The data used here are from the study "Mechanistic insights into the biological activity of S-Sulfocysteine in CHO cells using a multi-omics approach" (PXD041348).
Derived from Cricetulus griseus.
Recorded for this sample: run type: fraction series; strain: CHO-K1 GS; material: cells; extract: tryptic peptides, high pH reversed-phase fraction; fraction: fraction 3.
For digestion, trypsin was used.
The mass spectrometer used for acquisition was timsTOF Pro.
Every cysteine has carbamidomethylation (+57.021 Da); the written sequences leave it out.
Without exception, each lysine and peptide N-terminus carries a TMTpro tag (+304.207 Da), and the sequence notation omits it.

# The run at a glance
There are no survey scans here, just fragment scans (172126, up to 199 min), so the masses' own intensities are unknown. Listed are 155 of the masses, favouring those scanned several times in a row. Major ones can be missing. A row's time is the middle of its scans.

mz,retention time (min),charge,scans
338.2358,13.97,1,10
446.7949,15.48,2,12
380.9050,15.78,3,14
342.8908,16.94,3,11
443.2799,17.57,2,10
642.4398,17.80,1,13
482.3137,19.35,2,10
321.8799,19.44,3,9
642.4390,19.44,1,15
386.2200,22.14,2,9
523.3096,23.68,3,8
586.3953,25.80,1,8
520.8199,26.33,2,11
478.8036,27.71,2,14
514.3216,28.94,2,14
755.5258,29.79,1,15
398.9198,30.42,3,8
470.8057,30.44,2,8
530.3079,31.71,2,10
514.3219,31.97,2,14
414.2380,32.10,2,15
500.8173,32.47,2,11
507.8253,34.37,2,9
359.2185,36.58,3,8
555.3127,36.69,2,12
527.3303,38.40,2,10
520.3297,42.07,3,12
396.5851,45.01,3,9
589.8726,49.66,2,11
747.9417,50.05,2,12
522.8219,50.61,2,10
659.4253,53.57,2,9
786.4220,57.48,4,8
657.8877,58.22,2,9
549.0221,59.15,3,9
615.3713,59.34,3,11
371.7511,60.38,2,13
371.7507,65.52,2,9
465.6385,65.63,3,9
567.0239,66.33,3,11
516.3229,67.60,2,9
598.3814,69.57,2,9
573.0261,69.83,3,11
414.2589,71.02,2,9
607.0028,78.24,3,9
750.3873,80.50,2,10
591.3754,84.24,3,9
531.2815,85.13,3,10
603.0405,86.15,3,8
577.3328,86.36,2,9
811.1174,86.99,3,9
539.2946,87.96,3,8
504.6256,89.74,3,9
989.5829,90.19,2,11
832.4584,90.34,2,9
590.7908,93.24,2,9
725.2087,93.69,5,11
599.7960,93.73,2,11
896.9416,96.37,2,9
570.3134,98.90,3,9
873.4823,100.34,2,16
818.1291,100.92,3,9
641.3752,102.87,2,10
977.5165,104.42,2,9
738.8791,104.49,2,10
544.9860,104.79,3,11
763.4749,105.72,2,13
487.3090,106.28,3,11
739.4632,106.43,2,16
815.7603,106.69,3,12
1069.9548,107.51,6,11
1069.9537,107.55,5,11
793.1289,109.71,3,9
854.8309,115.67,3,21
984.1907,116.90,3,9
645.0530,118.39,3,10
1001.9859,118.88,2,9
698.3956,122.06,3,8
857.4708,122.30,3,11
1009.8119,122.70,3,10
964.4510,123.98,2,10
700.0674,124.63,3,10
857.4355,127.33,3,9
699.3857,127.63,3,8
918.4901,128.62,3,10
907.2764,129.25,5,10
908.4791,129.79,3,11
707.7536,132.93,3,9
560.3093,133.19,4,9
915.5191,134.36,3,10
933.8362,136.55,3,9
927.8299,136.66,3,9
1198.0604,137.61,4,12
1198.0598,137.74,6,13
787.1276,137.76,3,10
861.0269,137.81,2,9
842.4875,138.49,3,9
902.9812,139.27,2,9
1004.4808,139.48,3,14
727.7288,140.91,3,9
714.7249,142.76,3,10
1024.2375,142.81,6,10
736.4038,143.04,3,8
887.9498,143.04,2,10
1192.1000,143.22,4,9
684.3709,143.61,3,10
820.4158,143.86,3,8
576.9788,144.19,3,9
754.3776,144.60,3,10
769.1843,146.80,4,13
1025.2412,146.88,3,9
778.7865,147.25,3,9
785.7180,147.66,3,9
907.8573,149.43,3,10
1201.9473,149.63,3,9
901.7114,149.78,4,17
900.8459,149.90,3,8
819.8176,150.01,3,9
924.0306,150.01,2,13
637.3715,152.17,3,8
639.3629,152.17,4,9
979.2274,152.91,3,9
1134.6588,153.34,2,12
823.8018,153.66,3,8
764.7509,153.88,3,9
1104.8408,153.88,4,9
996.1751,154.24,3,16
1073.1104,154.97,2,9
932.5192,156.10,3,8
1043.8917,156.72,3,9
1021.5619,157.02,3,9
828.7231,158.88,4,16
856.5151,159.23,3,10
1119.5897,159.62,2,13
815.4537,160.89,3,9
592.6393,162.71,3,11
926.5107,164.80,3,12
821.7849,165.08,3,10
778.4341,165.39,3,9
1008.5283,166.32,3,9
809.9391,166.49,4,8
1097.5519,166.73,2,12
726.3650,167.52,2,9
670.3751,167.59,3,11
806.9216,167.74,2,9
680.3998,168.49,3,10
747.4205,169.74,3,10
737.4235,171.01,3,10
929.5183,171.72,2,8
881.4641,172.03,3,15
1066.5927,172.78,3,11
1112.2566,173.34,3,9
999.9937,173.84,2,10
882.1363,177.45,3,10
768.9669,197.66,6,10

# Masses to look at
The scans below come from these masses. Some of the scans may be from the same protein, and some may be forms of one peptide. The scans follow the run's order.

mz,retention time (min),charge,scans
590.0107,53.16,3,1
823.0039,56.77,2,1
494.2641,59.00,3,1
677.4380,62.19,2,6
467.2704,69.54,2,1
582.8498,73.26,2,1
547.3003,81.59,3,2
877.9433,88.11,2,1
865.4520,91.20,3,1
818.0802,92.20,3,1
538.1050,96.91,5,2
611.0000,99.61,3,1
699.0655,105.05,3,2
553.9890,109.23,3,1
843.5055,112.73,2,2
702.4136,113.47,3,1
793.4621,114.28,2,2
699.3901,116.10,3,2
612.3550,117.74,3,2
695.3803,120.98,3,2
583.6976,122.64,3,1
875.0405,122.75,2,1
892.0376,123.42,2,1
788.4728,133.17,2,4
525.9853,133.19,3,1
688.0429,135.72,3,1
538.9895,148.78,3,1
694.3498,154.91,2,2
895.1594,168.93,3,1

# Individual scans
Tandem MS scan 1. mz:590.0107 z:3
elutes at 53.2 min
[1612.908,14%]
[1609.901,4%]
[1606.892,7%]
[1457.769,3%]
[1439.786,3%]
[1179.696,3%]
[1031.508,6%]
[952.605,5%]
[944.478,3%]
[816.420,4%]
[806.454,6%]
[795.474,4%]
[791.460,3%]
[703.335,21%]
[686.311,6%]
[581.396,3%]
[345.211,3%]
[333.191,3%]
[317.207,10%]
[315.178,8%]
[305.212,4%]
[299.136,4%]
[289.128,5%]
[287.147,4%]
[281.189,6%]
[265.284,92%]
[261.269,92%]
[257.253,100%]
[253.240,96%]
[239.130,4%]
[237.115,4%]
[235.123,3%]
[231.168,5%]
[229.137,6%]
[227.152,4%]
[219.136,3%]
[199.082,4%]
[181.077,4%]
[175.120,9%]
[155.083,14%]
Match: KSQLPGSESAR
Match confidence: 90%
From: Hepatoma-derived growth factor-related protein 2 (Hdgfl2, A0A8C2LZQ2)
What each peak is: 175.120 is y1; 333.191 is y3; 703.335 is y7; 816.420 is y8; 944.478 is y9; 1031.508 is y10; 952.605 is b3; 315.178 is y3-H2O; 686.311 is y7-NH3; 305.212 is whole tag

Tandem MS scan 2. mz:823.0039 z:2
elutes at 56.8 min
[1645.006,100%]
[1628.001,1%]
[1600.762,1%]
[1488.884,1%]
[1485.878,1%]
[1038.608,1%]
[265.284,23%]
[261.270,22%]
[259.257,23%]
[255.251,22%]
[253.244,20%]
Match: GKEDVGK
Match confidence: 60%
Alternatives: other, probability 40%
From: Protein RER1 (Rer1, G3I1X5), if the peptide is right
What each peak is: 1038.608 is b4; 1645.006 is p

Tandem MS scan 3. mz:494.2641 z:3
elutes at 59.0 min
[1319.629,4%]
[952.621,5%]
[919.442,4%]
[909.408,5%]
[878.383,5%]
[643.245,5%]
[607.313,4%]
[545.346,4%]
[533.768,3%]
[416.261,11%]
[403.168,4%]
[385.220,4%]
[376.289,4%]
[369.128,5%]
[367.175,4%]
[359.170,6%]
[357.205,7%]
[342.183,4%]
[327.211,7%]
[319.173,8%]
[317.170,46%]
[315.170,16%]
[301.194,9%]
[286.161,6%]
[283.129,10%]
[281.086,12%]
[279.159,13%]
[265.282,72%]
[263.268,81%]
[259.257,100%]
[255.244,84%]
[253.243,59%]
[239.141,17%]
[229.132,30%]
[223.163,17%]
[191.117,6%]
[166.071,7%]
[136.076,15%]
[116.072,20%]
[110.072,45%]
Match: TRWDSDLQR
Match confidence: 90%
From: GPI transamidase component PIG-T (I79_011679, G3HLT6)
What each peak is: 416.261 is y3; 367.175 is y6²⁺; 919.442 is y7; 545.346 is b2-NH3

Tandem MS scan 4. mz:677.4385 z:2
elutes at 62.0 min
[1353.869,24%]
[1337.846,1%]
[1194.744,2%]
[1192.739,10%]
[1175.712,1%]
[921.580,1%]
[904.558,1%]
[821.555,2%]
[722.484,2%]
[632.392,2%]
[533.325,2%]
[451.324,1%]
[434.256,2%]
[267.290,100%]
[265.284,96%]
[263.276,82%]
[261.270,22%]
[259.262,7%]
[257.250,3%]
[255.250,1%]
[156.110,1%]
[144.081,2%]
Match: EVVSLAK
Match confidence: 75%
Alternatives: EVSLAVK, probability 10%
More than one peptide fits the precursor and some of the fragments.
From: Arf-GAP with SH3 domain, ANK repeat and PH domain-containing protein 3 (I79_012066, G3HMU8), if the peptide is right
What each peak is under the best match: 451.324 is y1; 722.484 is y4; 821.555 is y5; 434.256 is b1; 533.325 is b2; 632.392 is b3; 1353.869 is p

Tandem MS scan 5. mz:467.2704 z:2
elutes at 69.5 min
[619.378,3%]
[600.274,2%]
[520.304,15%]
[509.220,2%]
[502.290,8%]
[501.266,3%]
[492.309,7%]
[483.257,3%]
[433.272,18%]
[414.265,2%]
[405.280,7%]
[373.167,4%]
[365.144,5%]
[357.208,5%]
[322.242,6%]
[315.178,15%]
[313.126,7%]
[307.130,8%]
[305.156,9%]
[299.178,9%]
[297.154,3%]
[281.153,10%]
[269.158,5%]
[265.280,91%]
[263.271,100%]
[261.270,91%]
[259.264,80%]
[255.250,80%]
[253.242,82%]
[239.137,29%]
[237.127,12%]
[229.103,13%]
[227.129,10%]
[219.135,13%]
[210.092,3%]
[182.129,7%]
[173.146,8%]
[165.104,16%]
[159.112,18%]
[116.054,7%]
Match: no confident match

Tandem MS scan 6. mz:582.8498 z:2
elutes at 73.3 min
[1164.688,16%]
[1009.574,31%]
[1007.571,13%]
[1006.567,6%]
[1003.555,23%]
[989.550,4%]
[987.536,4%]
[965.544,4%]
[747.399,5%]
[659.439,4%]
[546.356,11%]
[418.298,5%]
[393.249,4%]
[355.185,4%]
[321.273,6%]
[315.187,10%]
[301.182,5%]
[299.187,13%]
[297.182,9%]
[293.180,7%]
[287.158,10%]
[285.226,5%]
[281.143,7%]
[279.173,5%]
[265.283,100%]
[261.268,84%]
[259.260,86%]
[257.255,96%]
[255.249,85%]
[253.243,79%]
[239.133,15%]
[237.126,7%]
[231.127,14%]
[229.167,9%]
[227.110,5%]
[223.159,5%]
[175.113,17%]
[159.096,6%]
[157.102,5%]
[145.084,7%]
Match: LQLTTER
Match confidence: 25%
Alternatives: other, probability 75%
From: Cullin-5 (H671_4g12082, A0A061IAE3), if the peptide is right
What each peak is: 747.399 is y6; 418.298 is b1; 546.356 is b2; 659.439 is b3; 1164.688 is p

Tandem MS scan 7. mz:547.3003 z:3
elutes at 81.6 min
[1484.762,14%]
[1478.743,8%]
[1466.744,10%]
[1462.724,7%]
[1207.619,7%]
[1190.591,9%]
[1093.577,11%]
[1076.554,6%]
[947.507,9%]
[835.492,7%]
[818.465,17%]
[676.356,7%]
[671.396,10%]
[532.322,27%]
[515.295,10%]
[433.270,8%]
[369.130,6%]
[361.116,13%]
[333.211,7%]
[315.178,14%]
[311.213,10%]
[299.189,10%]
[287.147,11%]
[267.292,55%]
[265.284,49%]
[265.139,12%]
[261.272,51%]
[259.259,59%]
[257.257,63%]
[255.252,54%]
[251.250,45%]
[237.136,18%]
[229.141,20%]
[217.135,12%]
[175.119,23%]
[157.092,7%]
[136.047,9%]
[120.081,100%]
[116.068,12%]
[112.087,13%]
Match: QNEEFRPFIR
Match confidence: 99%
From: Protein RER1 (Rer1, G3I1X5)
What each peak is: 175.119 is y1; 532.322 is y4; 835.492 is y6; 1093.577 is y8; 1207.619 is y9; 433.270 is b1; 676.356 is b3; 515.295 is y4-NH3; 671.396 is y5-NH3; 818.465 is y6-NH3; 947.507 is y7-NH3; 1076.554 is y8-NH3; 1190.591 is y9-NH3; 112.087 is imm. R-NH3; 120.081 is imm. F

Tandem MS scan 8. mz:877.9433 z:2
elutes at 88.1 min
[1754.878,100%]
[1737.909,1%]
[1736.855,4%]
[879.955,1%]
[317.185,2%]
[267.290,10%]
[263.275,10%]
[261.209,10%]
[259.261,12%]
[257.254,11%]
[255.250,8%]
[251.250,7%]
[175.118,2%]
Match: NAQCTSVSWELR
Match confidence: 60%
Alternatives: other, probability 40%
From: GPI transamidase component PIG-T (I79_011679, G3HLT6), if the peptide is right
What each peak is: 175.118 is y1; 1754.878 is p

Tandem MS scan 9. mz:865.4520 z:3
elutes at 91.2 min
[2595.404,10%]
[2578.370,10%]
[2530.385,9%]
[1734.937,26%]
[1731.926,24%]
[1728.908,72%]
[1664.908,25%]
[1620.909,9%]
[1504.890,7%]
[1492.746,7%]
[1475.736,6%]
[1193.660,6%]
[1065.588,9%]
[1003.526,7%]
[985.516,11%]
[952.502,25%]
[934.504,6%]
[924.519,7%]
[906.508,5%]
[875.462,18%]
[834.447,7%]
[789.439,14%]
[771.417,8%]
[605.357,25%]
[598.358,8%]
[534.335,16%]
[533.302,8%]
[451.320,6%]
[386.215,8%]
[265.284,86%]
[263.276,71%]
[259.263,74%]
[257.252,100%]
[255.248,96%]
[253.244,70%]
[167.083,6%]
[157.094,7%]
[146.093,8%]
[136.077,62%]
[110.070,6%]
Match: TQAPSYLQQNGVQNYM(+15.99)K
Match confidence: 99%
From: Cullin-5 (H671_4g12082, A0A061IAE3)
What each peak is: 451.320 is y1; 598.358 is y2; 875.462 is y4; 1003.526 is y5; 605.357 is b3; 789.439 is b5; 952.502 is b6; 1065.588 is b7; 1193.660 is b8; 1492.746 is b11; 771.417 is b5-H2O; 934.504 is b6-H2O; 1475.736 is b11-NH3; 136.077 is imm. Y

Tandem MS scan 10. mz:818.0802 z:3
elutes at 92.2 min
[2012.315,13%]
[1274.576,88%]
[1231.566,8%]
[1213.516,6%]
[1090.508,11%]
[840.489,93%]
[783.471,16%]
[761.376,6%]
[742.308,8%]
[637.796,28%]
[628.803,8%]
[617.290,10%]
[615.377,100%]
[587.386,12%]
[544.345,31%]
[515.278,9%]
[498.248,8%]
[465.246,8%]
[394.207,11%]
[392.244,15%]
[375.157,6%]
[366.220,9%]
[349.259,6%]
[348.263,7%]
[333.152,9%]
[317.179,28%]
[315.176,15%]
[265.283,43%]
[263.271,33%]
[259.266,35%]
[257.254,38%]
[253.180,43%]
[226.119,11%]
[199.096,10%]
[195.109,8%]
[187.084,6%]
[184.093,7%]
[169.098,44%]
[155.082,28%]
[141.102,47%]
Match: APAAPAGPAAVPSEGSGGSTPGWR
Match confidence: 90%
From: Major centromere autoantigen B (CENPB, P48988)
What each peak is: 515.278 is y4; 1090.508 is y11; 1274.576 is y13; 637.796 is y13²⁺; 544.345 is b3; 615.377 is b4; 783.471 is b6; 840.489 is b7; 498.248 is y4-NH3; 348.263 is a1; 587.386 is a4; 141.102 is int. PA-CO; 155.082 is int. GP; 169.098 is int. PA; 226.119 is int. PAG; 465.246 is int. PAAPAG

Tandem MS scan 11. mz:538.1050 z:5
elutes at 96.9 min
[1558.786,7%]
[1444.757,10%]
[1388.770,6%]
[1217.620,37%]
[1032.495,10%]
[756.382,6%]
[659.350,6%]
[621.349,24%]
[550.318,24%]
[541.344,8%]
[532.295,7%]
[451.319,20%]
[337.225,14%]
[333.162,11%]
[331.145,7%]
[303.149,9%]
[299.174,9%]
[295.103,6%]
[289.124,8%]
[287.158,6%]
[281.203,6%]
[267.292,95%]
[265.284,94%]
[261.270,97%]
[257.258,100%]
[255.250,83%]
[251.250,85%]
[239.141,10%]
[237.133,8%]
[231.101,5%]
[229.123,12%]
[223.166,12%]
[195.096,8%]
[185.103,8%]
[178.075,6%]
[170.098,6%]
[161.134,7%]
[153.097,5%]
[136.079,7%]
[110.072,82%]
Match: IMRPDDANVAGNVHGGTILK
Match confidence: 60%
Alternatives: other, probability 40%
From: Cytosolic acyl coenzyme A thioester hydrolase (Acot7, A0A8C2LKR1), if the peptide is right
What each peak is: 451.319 is y1; 1217.620 is b8; 1444.757 is b11; 1558.786 is b12; 110.072 is imm. H

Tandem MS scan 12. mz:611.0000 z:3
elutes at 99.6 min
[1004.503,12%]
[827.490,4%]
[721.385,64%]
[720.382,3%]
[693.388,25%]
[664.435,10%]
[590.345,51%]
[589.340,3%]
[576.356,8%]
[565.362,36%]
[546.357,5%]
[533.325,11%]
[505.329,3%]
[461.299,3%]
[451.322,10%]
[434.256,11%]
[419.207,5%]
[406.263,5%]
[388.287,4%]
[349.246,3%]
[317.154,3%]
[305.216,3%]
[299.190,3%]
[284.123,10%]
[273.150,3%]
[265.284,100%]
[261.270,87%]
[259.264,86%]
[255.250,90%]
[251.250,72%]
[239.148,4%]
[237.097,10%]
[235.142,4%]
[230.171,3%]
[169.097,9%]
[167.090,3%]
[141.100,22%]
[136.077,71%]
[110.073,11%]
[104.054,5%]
Match: EVGMPADYVNK
Match confidence: 99%
From: Cullin-5 (H671_4g12082, A0A061IAE3)
What each peak is: 451.322 is y1; 565.362 is y2; 664.435 is y3; 827.490 is y4; 434.256 is b1; 533.325 is b2; 590.345 is b3; 721.385 is b4; 1004.503 is b7; 406.263 is a1; 505.329 is a2; 693.388 is a4; 284.123 is int. PAD; 104.054 is imm. M; 136.077 is imm. Y; 305.216 is whole tag

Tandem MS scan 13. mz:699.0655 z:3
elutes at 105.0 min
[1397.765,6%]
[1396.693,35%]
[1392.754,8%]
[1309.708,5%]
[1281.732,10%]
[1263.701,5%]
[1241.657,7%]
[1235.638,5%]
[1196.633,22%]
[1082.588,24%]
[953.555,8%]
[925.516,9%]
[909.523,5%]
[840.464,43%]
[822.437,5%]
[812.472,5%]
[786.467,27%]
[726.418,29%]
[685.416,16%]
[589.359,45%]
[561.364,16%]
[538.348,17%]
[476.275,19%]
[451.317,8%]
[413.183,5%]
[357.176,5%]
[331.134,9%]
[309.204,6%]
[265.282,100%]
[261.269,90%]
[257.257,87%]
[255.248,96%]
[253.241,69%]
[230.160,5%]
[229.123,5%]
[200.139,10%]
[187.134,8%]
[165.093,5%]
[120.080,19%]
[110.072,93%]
Match: NGIHNLENITFSK
Match confidence: 99%
From: Proteasome subunit beta (Psmb2, G3H9V0)
What each peak is: 451.317 is y1; 538.348 is y2; 685.416 is y3; 786.467 is y4; 476.275 is b2; 589.359 is b3; 726.418 is b4; 840.464 is b5; 953.555 is b6; 1082.588 is b7; 1196.633 is b8; 1309.708 is b9; 1392.754 is b10-H2O; 561.364 is a3; 357.176 is int. NLE; 110.072 is imm. H; 120.080 is imm. F

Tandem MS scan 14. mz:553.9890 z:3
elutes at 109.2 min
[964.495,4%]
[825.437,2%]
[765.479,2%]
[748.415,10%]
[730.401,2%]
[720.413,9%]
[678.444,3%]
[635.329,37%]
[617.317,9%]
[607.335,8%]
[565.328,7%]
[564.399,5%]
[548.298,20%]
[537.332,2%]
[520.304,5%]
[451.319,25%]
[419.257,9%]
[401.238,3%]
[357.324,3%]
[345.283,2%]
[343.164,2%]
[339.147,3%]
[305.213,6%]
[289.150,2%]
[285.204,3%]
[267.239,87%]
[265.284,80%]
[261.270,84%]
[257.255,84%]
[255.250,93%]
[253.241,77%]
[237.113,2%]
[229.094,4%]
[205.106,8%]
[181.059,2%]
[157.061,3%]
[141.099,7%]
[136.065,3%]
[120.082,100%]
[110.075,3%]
Match: NESIFSNIK
Match confidence: 99%
From: Cullin-5 (H671_4g12082, A0A061IAE3)
What each peak is: 451.319 is y1; 564.399 is y2; 678.444 is y3; 765.479 is y4; 419.257 is b1; 548.298 is b2; 635.329 is b3; 748.415 is b4; 617.317 is b3-H2O; 730.401 is b4-H2O; 964.495 is b6-H2O; 520.304 is a2; 607.335 is a3; 120.082 is imm. F; 305.213 is whole tag

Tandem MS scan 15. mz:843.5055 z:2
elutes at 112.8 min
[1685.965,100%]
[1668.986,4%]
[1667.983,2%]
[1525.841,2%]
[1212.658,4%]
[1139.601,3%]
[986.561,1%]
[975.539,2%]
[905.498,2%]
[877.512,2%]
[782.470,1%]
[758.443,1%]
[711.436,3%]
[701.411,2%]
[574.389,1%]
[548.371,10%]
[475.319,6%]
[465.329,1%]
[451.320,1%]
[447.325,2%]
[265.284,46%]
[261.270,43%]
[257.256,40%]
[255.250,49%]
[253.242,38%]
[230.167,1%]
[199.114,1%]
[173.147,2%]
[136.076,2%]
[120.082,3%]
Match: AVVNDATIFK
Match confidence: 90%
From: Cullin-5 (H671_4g12082, A0A061IAE3)
What each peak is: 451.320 is y1; 475.319 is b2; 574.389 is b3; 975.539 is b7; 447.325 is a2; 120.082 is imm. F

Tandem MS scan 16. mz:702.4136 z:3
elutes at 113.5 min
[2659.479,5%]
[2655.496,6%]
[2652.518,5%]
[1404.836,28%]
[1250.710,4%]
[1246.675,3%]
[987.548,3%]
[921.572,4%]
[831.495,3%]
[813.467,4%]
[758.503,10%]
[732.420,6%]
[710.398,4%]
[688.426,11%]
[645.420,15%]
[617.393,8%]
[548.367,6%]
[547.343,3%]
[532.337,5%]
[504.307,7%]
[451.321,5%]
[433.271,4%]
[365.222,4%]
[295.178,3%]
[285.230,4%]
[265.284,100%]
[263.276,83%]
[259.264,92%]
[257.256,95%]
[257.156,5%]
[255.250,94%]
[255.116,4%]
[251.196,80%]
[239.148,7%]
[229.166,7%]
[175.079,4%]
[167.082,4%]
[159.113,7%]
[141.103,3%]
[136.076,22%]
Match: QVLLYE(-18.01)PQVNSPK
Match confidence: 20%
Alternatives: QVLLYEPQVNS(-18.01)PK, probability 15%; other, probability 65%
Too few site-determining ions to place the modification firmly.
From: Cullin-5 (H671_4g12082, A0A061IAE3), if the peptide is right
What each peak is under the best match: 451.321 is y1; 548.367 is y2; 433.271 is b1; 532.337 is b2; 645.420 is b3; 758.503 is b4; 921.572 is b5; 617.393 is y3-H2O; 732.420 is y4-NH3; 136.076 is imm. Y

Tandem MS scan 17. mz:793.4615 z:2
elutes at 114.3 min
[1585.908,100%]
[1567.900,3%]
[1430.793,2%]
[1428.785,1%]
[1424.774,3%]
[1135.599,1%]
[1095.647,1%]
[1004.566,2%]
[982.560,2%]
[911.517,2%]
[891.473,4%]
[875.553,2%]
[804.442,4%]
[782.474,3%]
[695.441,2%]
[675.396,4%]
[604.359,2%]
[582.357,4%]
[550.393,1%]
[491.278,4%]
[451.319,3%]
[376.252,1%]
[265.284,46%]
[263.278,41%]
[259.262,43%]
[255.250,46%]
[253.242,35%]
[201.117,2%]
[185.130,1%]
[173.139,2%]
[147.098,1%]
Match: QELESLMK
Match confidence: 90%
From: Leucine zipper putative tumor suppressor 1 (Lzts1, G3H6W2)
What each peak is: 451.319 is y1; 582.357 is y2; 695.441 is y3; 782.474 is y4; 911.517 is y5; 675.396 is b3; 804.442 is b4; 891.473 is b5; 1004.566 is b6; 1135.599 is b7; 1585.908 is p

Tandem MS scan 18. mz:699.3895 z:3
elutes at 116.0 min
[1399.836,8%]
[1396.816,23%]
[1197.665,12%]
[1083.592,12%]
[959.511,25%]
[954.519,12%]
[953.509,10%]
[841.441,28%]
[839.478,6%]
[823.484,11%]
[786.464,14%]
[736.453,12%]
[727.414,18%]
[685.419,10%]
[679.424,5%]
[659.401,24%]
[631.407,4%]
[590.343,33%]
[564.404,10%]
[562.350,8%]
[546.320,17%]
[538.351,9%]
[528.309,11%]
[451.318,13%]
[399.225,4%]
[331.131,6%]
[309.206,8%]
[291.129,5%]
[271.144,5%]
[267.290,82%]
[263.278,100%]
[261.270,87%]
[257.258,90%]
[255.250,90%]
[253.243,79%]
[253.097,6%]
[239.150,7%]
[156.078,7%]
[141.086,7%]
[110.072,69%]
Relative to scan 13, this peptide measures about 0.97 Da heavier. Recurring here: that scan's y1, y2, y3 and y4. Shifted by that mass: scan 13's b3 to 590.343, b5 to 841.441, b6 to 954.519.
Match: N(+0.98)GIHNLENITFSK
Match confidence: 85%
Alternatives: other, probability 15%
From: Proteasome subunit beta (Psmb2, G3H9V0)
What each peak is: 451.318 is y1; 538.351 is y2; 685.419 is y3; 786.464 is y4; 590.343 is b3; 727.414 is b4; 841.441 is b5; 954.519 is b6; 562.350 is a3; 110.072 is imm. H

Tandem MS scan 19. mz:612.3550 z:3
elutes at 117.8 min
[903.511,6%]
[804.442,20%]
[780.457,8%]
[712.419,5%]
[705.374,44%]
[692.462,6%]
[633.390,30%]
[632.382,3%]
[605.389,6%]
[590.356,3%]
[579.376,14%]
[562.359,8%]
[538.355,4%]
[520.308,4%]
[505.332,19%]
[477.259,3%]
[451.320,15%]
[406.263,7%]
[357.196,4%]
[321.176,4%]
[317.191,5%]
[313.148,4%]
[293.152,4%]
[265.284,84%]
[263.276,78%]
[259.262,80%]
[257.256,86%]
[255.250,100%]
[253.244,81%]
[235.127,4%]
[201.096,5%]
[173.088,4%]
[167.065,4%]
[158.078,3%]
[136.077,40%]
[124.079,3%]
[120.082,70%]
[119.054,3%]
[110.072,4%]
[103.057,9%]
Match: TVQFAEYIQK
Match confidence: 90%
From: Proteasome subunit beta (Psmb2, G3H9V0)
What each peak is: 451.320 is y1; 579.376 is y2; 692.462 is y3; 406.263 is b1; 505.332 is b2; 633.390 is b3; 780.457 is b4; 605.389 is a3; 120.082 is imm. F; 136.077 is imm. Y

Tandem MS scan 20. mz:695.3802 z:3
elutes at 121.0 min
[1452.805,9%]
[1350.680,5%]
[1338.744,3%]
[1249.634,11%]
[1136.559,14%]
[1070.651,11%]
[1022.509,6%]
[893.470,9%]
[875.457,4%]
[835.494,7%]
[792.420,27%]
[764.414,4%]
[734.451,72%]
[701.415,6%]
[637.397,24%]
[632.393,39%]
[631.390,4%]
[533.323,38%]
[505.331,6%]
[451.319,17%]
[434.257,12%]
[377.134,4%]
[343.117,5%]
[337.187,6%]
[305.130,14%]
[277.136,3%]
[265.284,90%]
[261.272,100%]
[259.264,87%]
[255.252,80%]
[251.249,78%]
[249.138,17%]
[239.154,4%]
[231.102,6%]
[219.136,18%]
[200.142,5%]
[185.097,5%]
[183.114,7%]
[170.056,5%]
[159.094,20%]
Match: EVVCTENLTPWK
Match confidence: 99%
From: GPI transamidase component PIG-T (I79_011679, G3HLT6)
What each peak is: 451.319 is y1; 637.397 is y2; 734.451 is y3; 835.494 is y4; 434.257 is b1; 533.323 is b2; 632.393 is b3; 792.420 is b4; 893.470 is b5; 1022.509 is b6; 1136.559 is b7; 1249.634 is b8; 1350.680 is b9; 875.457 is b5-H2O; 505.331 is a2; 159.094 is imm. W

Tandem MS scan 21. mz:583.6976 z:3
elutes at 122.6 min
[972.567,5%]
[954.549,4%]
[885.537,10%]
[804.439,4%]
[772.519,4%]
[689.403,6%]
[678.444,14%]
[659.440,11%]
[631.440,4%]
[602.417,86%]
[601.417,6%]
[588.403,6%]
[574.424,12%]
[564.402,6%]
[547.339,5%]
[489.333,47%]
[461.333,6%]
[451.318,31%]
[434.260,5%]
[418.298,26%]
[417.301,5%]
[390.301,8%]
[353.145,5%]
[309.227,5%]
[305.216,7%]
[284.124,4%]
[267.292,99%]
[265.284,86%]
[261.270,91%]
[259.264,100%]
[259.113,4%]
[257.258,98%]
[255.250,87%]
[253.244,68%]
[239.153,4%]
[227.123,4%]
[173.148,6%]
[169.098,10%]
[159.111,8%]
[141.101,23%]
Match: LALPADSVNIK
Match confidence: 99%
From: Cullin-5 (H671_4g12082, A0A061IAE3)
What each peak is: 451.318 is y1; 564.402 is y2; 678.444 is y3; 418.298 is b1; 489.333 is b2; 602.417 is b3; 885.537 is b6; 972.567 is b7; 954.549 is b7-H2O; 390.301 is a1; 574.424 is a3; 284.124 is int. PAD; 305.216 is whole tag

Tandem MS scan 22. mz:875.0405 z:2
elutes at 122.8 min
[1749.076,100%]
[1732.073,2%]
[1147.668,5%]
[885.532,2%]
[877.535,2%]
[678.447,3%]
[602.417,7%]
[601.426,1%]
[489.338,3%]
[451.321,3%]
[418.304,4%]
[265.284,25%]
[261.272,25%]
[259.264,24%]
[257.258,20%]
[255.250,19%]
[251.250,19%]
Same neutral mass as scan 21, in a different charge state and at about the same time. The peaks in common include scan 21's b1, b2, b3, b6, y1 and y3.
Match: LALPADSVNIK
Match confidence: 90%
From: Cullin-5 (H671_4g12082, A0A061IAE3)
What each peak is: 451.321 is y1; 678.447 is y3; 1147.668 is y8; 418.304 is b1; 489.338 is b2; 602.417 is b3; 885.532 is b6; 1749.076 is p

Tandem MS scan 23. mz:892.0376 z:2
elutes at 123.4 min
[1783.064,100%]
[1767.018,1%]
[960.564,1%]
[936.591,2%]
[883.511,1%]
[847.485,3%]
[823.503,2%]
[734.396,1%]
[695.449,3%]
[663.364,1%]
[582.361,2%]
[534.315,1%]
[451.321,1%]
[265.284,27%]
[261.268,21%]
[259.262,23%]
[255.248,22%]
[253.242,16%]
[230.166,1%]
Match: TQEAIIQIMK
Match confidence: 90%
From: Cullin-5 (H671_4g12082, A0A061IAE3)
What each peak is: 451.321 is y1; 582.361 is y2; 695.449 is y3; 823.503 is y4; 936.591 is y5; 534.315 is b2; 663.364 is b3; 734.396 is b4; 847.485 is b5; 960.564 is b6; 883.511 is p-NH3²⁺; 1783.064 is p

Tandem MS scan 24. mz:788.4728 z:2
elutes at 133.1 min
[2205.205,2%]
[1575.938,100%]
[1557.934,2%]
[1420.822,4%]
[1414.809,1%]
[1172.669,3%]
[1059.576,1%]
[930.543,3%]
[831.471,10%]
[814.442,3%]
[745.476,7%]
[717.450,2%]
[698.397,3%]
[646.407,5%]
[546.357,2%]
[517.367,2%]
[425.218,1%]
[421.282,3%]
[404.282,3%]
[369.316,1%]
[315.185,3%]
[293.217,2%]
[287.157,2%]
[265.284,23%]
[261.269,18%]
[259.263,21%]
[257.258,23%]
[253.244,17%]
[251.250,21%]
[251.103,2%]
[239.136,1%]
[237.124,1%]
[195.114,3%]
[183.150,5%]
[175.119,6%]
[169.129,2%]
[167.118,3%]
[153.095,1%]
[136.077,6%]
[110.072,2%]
Match: VLEVPPIVYSR
Match confidence: 99%
From: Cytosolic acyl coenzyme A thioester hydrolase (Acot7, A0A8C2LKR1)
What each peak is: 175.119 is y1; 425.218 is y3; 831.471 is y7; 930.543 is y8; 1059.576 is y9; 1172.669 is y10; 404.282 is b1; 517.367 is b2; 646.407 is b3; 745.476 is b4; 814.442 is y7-NH3; 1575.938 is p; 136.077 is imm. Y

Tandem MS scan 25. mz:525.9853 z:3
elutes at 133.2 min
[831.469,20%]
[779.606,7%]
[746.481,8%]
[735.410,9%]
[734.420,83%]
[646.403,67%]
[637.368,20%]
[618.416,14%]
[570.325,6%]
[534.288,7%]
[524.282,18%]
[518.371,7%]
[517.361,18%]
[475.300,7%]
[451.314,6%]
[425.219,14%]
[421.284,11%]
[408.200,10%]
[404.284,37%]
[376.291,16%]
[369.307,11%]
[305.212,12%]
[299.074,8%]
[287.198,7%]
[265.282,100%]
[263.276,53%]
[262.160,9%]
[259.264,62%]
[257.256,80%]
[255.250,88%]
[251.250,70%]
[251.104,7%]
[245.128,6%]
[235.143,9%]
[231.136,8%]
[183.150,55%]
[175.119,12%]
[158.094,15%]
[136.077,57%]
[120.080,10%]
Same neutral mass as scan 24, in a different charge state and at about the same time. Recurring here: scan 24's b1, b2, b3, y1, y3 and y7.
Match: VLEVPPIVYSR
Match confidence: 99%
From: Cytosolic acyl coenzyme A thioester hydrolase (Acot7, A0A8C2LKR1)
What each peak is: 175.119 is y1; 425.219 is y3; 524.282 is y4; 637.368 is y5; 734.420 is y6; 831.469 is y7; 404.284 is b1; 517.361 is b2; 646.403 is b3; 158.094 is y1-NH3; 245.128 is y2-NH3; 376.291 is a1; 618.416 is a3; 570.325 is int. PPIVY; 136.077 is imm. Y; 305.212 is whole tag

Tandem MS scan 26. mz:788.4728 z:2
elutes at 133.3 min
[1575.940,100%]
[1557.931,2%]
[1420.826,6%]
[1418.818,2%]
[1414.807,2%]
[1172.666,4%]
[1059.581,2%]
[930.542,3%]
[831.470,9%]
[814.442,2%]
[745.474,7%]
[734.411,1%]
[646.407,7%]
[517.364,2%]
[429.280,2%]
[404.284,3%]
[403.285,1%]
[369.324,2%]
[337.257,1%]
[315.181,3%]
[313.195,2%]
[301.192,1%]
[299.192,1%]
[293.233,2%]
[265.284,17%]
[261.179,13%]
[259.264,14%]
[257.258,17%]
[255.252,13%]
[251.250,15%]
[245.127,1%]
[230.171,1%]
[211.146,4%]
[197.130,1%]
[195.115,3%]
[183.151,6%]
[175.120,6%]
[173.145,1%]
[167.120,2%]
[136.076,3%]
The same precursor as scan 24 and at about the same time. The peaks in common include scan 24's b2, b3, b4, y1, y7, y8, y9 and y10.
Match: VLEVPPIVYSR
Match confidence: 99%
From: Cytosolic acyl coenzyme A thioester hydrolase (Acot7, A0A8C2LKR1)
What each peak is: 175.120 is y1; 734.411 is y6; 831.470 is y7; 930.542 is y8; 1059.581 is y9; 1172.666 is y10; 404.284 is b1; 517.364 is b2; 646.407 is b3; 745.474 is b4; 245.127 is y2-NH3; 814.442 is y7-NH3; 1575.940 is p; 136.076 is imm. Y

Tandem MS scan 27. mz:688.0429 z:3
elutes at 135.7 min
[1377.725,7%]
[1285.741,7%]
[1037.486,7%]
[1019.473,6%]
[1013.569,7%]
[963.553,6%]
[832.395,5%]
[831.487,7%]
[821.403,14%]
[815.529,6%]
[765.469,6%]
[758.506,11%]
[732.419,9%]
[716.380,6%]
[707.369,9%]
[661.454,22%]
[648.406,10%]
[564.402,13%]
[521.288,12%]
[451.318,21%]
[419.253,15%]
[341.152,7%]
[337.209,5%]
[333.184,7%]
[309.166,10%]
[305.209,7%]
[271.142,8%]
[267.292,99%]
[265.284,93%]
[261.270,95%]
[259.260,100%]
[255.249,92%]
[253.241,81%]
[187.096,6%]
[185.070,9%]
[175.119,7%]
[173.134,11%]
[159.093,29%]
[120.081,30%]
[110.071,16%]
Relative to scan 14, the neutral mass is about 402.16 Da heavier. Recurring here: scan 14's y1, y2 and y4. Moved by the same mass: that scan's b1 to 821.403 (b4 here), b3 to 1037.486 (b6 here).
Match: DTWNESIFSNIK
Match confidence: 90%
From: Cullin-5 (H671_4g12082, A0A061IAE3)
What each peak is: 451.318 is y1; 564.402 is y2; 765.469 is y4; 521.288 is b2; 707.369 is b3; 821.403 is b4; 1037.486 is b6; 1019.473 is b6-H2O; 120.081 is imm. F; 159.093 is imm. W

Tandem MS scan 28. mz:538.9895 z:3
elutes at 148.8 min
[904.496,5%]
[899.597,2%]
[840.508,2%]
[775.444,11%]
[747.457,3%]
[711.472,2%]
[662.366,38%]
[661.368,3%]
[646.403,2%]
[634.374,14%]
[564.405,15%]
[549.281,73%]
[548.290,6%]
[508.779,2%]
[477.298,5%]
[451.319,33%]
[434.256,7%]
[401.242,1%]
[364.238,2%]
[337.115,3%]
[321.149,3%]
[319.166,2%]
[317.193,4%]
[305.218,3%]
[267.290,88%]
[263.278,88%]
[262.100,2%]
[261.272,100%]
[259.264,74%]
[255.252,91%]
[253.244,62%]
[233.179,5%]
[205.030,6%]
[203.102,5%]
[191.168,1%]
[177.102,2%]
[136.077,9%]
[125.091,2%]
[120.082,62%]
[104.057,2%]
Match: EDILEFIK
Match confidence: 99%
From: Cullin-5 (H671_4g12082, A0A061IAE3)
What each peak is: 451.319 is y1; 564.405 is y2; 711.472 is y3; 840.508 is y4; 477.298 is y5²⁺; 434.256 is b1; 549.281 is b2; 662.366 is b3; 775.444 is b4; 904.496 is b5; 634.374 is a3; 747.457 is a4; 120.082 is imm. F

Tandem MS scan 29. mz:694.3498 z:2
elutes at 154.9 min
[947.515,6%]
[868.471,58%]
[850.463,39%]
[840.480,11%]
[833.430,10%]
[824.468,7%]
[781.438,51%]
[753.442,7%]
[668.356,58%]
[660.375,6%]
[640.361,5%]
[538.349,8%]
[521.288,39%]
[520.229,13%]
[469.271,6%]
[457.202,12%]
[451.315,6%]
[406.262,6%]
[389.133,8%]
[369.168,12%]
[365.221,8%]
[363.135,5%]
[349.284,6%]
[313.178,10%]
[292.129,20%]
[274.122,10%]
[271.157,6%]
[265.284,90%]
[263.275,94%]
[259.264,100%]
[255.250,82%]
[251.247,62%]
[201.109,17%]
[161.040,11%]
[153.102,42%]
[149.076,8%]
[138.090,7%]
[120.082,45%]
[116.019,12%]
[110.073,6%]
Match: TDFLSPMCI
Match confidence: 99%
From: Cytosolic acyl coenzyme A thioester hydrolase (Acot7, A0A8C2LKR1)
What each peak is: 292.129 is y2; 520.229 is y4; 406.262 is b1; 521.288 is b2; 668.356 is b3; 781.438 is b4; 868.471 is b5; 274.122 is y2-H2O; 850.463 is b5-H2O; 947.515 is b6-H2O; 640.361 is a3; 753.442 is a4; 840.480 is a5; 389.133 is int. PMC; 120.082 is imm. F

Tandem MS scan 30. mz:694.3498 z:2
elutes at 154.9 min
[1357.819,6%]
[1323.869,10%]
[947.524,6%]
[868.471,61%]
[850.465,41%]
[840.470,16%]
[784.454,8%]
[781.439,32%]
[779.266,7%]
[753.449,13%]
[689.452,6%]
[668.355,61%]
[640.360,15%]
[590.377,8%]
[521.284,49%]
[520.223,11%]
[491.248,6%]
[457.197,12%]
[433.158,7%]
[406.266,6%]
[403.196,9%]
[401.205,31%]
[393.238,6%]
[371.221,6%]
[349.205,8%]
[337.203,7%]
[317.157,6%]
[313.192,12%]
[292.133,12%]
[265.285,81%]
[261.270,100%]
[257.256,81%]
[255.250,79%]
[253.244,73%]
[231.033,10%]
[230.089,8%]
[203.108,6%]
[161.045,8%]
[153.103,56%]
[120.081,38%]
The same precursor as scan 29 and at about the same time. The peaks in common include that scan's b1, b2, b3, b4, b5, y2 and y4.
Match: TDFLSPMCI
Match confidence: 99%
From: Cytosolic acyl coenzyme A thioester hydrolase (Acot7, A0A8C2LKR1)
What each peak is: 292.133 is y2; 520.223 is y4; 406.266 is b1; 521.284 is b2; 668.355 is b3; 781.439 is b4; 868.471 is b5; 850.465 is b5-H2O; 947.524 is b6-H2O; 640.360 is a3; 753.449 is a4; 840.470 is a5; 120.081 is imm. F

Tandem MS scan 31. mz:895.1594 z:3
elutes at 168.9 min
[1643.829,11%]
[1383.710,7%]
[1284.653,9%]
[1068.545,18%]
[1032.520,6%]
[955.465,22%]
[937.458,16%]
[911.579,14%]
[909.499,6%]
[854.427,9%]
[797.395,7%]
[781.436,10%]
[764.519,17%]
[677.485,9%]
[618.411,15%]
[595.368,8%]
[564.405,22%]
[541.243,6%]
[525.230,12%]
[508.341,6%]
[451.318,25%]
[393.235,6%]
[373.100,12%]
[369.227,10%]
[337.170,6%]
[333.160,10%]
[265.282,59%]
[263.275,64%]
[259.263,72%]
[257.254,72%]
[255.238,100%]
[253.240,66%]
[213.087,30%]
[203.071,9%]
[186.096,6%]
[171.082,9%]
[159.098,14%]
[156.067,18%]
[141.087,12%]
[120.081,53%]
Match: DFTEGTLFSVNQEFSLIK
Match confidence: 99%
From: Cullin-5 (H671_4g12082, A0A061IAE3)
What each peak is: 451.318 is y1; 564.405 is y2; 677.485 is y3; 764.519 is y4; 911.579 is y5; 797.395 is b4; 854.427 is b5; 955.465 is b6; 1068.545 is b7; 1643.829 is b12; 937.458 is b6-H2O; 1284.653 is b9-H2O; 1383.710 is b10-H2O; 120.081 is imm. F

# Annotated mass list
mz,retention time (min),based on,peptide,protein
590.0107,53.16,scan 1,KSQLPGSESAR,Hdgfl2
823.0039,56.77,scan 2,GKEDVGK (uncertain),"Rer1, if the peptide is right"
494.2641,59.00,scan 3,TRWDSDLQR,GPI transamidase component PIG-T (G3HLT6)
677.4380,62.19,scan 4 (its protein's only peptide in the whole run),EVVSLAK (uncertain),"Arf-GAP with SH3 domain, ANK repeat and PH domain-containing protein 3 (G3HMU8), if the peptide is right (rests on one peptide)"
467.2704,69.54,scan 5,unknown,-
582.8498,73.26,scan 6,LQLTTER (only a guess),"Cullin-5 (A0A061IAE3), if the peptide is right"
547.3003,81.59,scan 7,QNEEFRPFIR,Rer1
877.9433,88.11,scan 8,NAQCTSVSWELR (uncertain),"GPI transamidase component PIG-T (G3HLT6), if the peptide is right"
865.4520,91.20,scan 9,TQAPSYLQQNGVQNYM(+15.99)K,Cullin-5 (A0A061IAE3)
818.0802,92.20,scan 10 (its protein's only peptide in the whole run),APAAPAGPAAVPSEGSGGSTPGWR,CENPB (rests on one peptide)
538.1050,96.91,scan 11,IMRPDDANVAGNVHGGTILK (uncertain),"Acot7, if the peptide is right"
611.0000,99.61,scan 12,EVGMPADYVNK,Cullin-5 (A0A061IAE3)
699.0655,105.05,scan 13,NGIHNLENITFSK,Psmb2
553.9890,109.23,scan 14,NESIFSNIK,Cullin-5 (A0A061IAE3)
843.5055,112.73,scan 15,AVVNDATIFK,Cullin-5 (A0A061IAE3)
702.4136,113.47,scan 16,QVLLYE(-18.01)PQVNSPK (only a guess),"Cullin-5 (A0A061IAE3), if the peptide is right"
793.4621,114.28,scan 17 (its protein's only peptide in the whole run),QELESLMK,Lzts1 (rests on one peptide)
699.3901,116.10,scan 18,N(+0.98)GIHNLENITFSK,Psmb2
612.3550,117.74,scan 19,TVQFAEYIQK,Psmb2
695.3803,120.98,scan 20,EVVCTENLTPWK,GPI transamidase component PIG-T (G3HLT6)
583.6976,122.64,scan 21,LALPADSVNIK,Cullin-5 (A0A061IAE3)
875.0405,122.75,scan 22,LALPADSVNIK,Cullin-5 (A0A061IAE3)
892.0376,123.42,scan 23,TQEAIIQIMK,Cullin-5 (A0A061IAE3)
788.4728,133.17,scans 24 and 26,VLEVPPIVYSR,Acot7
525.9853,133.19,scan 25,VLEVPPIVYSR,Acot7
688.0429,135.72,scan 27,DTWNESIFSNIK,Cullin-5 (A0A061IAE3)
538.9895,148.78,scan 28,EDILEFIK,Cullin-5 (A0A061IAE3)
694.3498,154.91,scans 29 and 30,TDFLSPMCI,Acot7
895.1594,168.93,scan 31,DFTEGTLFSVNQEFSLIK,Cullin-5 (A0A061IAE3)

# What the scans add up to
- Scans 3 and 20: 2 peptides of GPI transamidase component PIG-T (I79_011679, G3HLT6). These scans cover residues 98-106 and 225-236 of its 625 residues. Scan 8 may belong here too.
- Scans 9, 12, 14, 15, 21, 22, 23, 27, 28 and 31: 9 peptides of Cullin-5 (H671_4g12082, A0A061IAE3). These scans cover residues 76-83, 150-161, 225-241, 384-393, 491-501, 528-538, 668-685 and 724-733 of its 789 residues. Scans 6 and 16 may belong here too.
- Scans 13, 18 and 19: 2 peptides of Proteasome subunit beta (Psmb2, G3H9V0). These scans cover residues 53-62 and 186-198 of its 201 residues.
- Scans 24, 25, 26, 29 and 30: 2 peptides of Cytosolic acyl coenzyme A thioester hydrolase (Acot7, A0A8C2LKR1). These scans cover residues 110-118 and 173-183 of its 380 residues. Scan 11 may belong here too.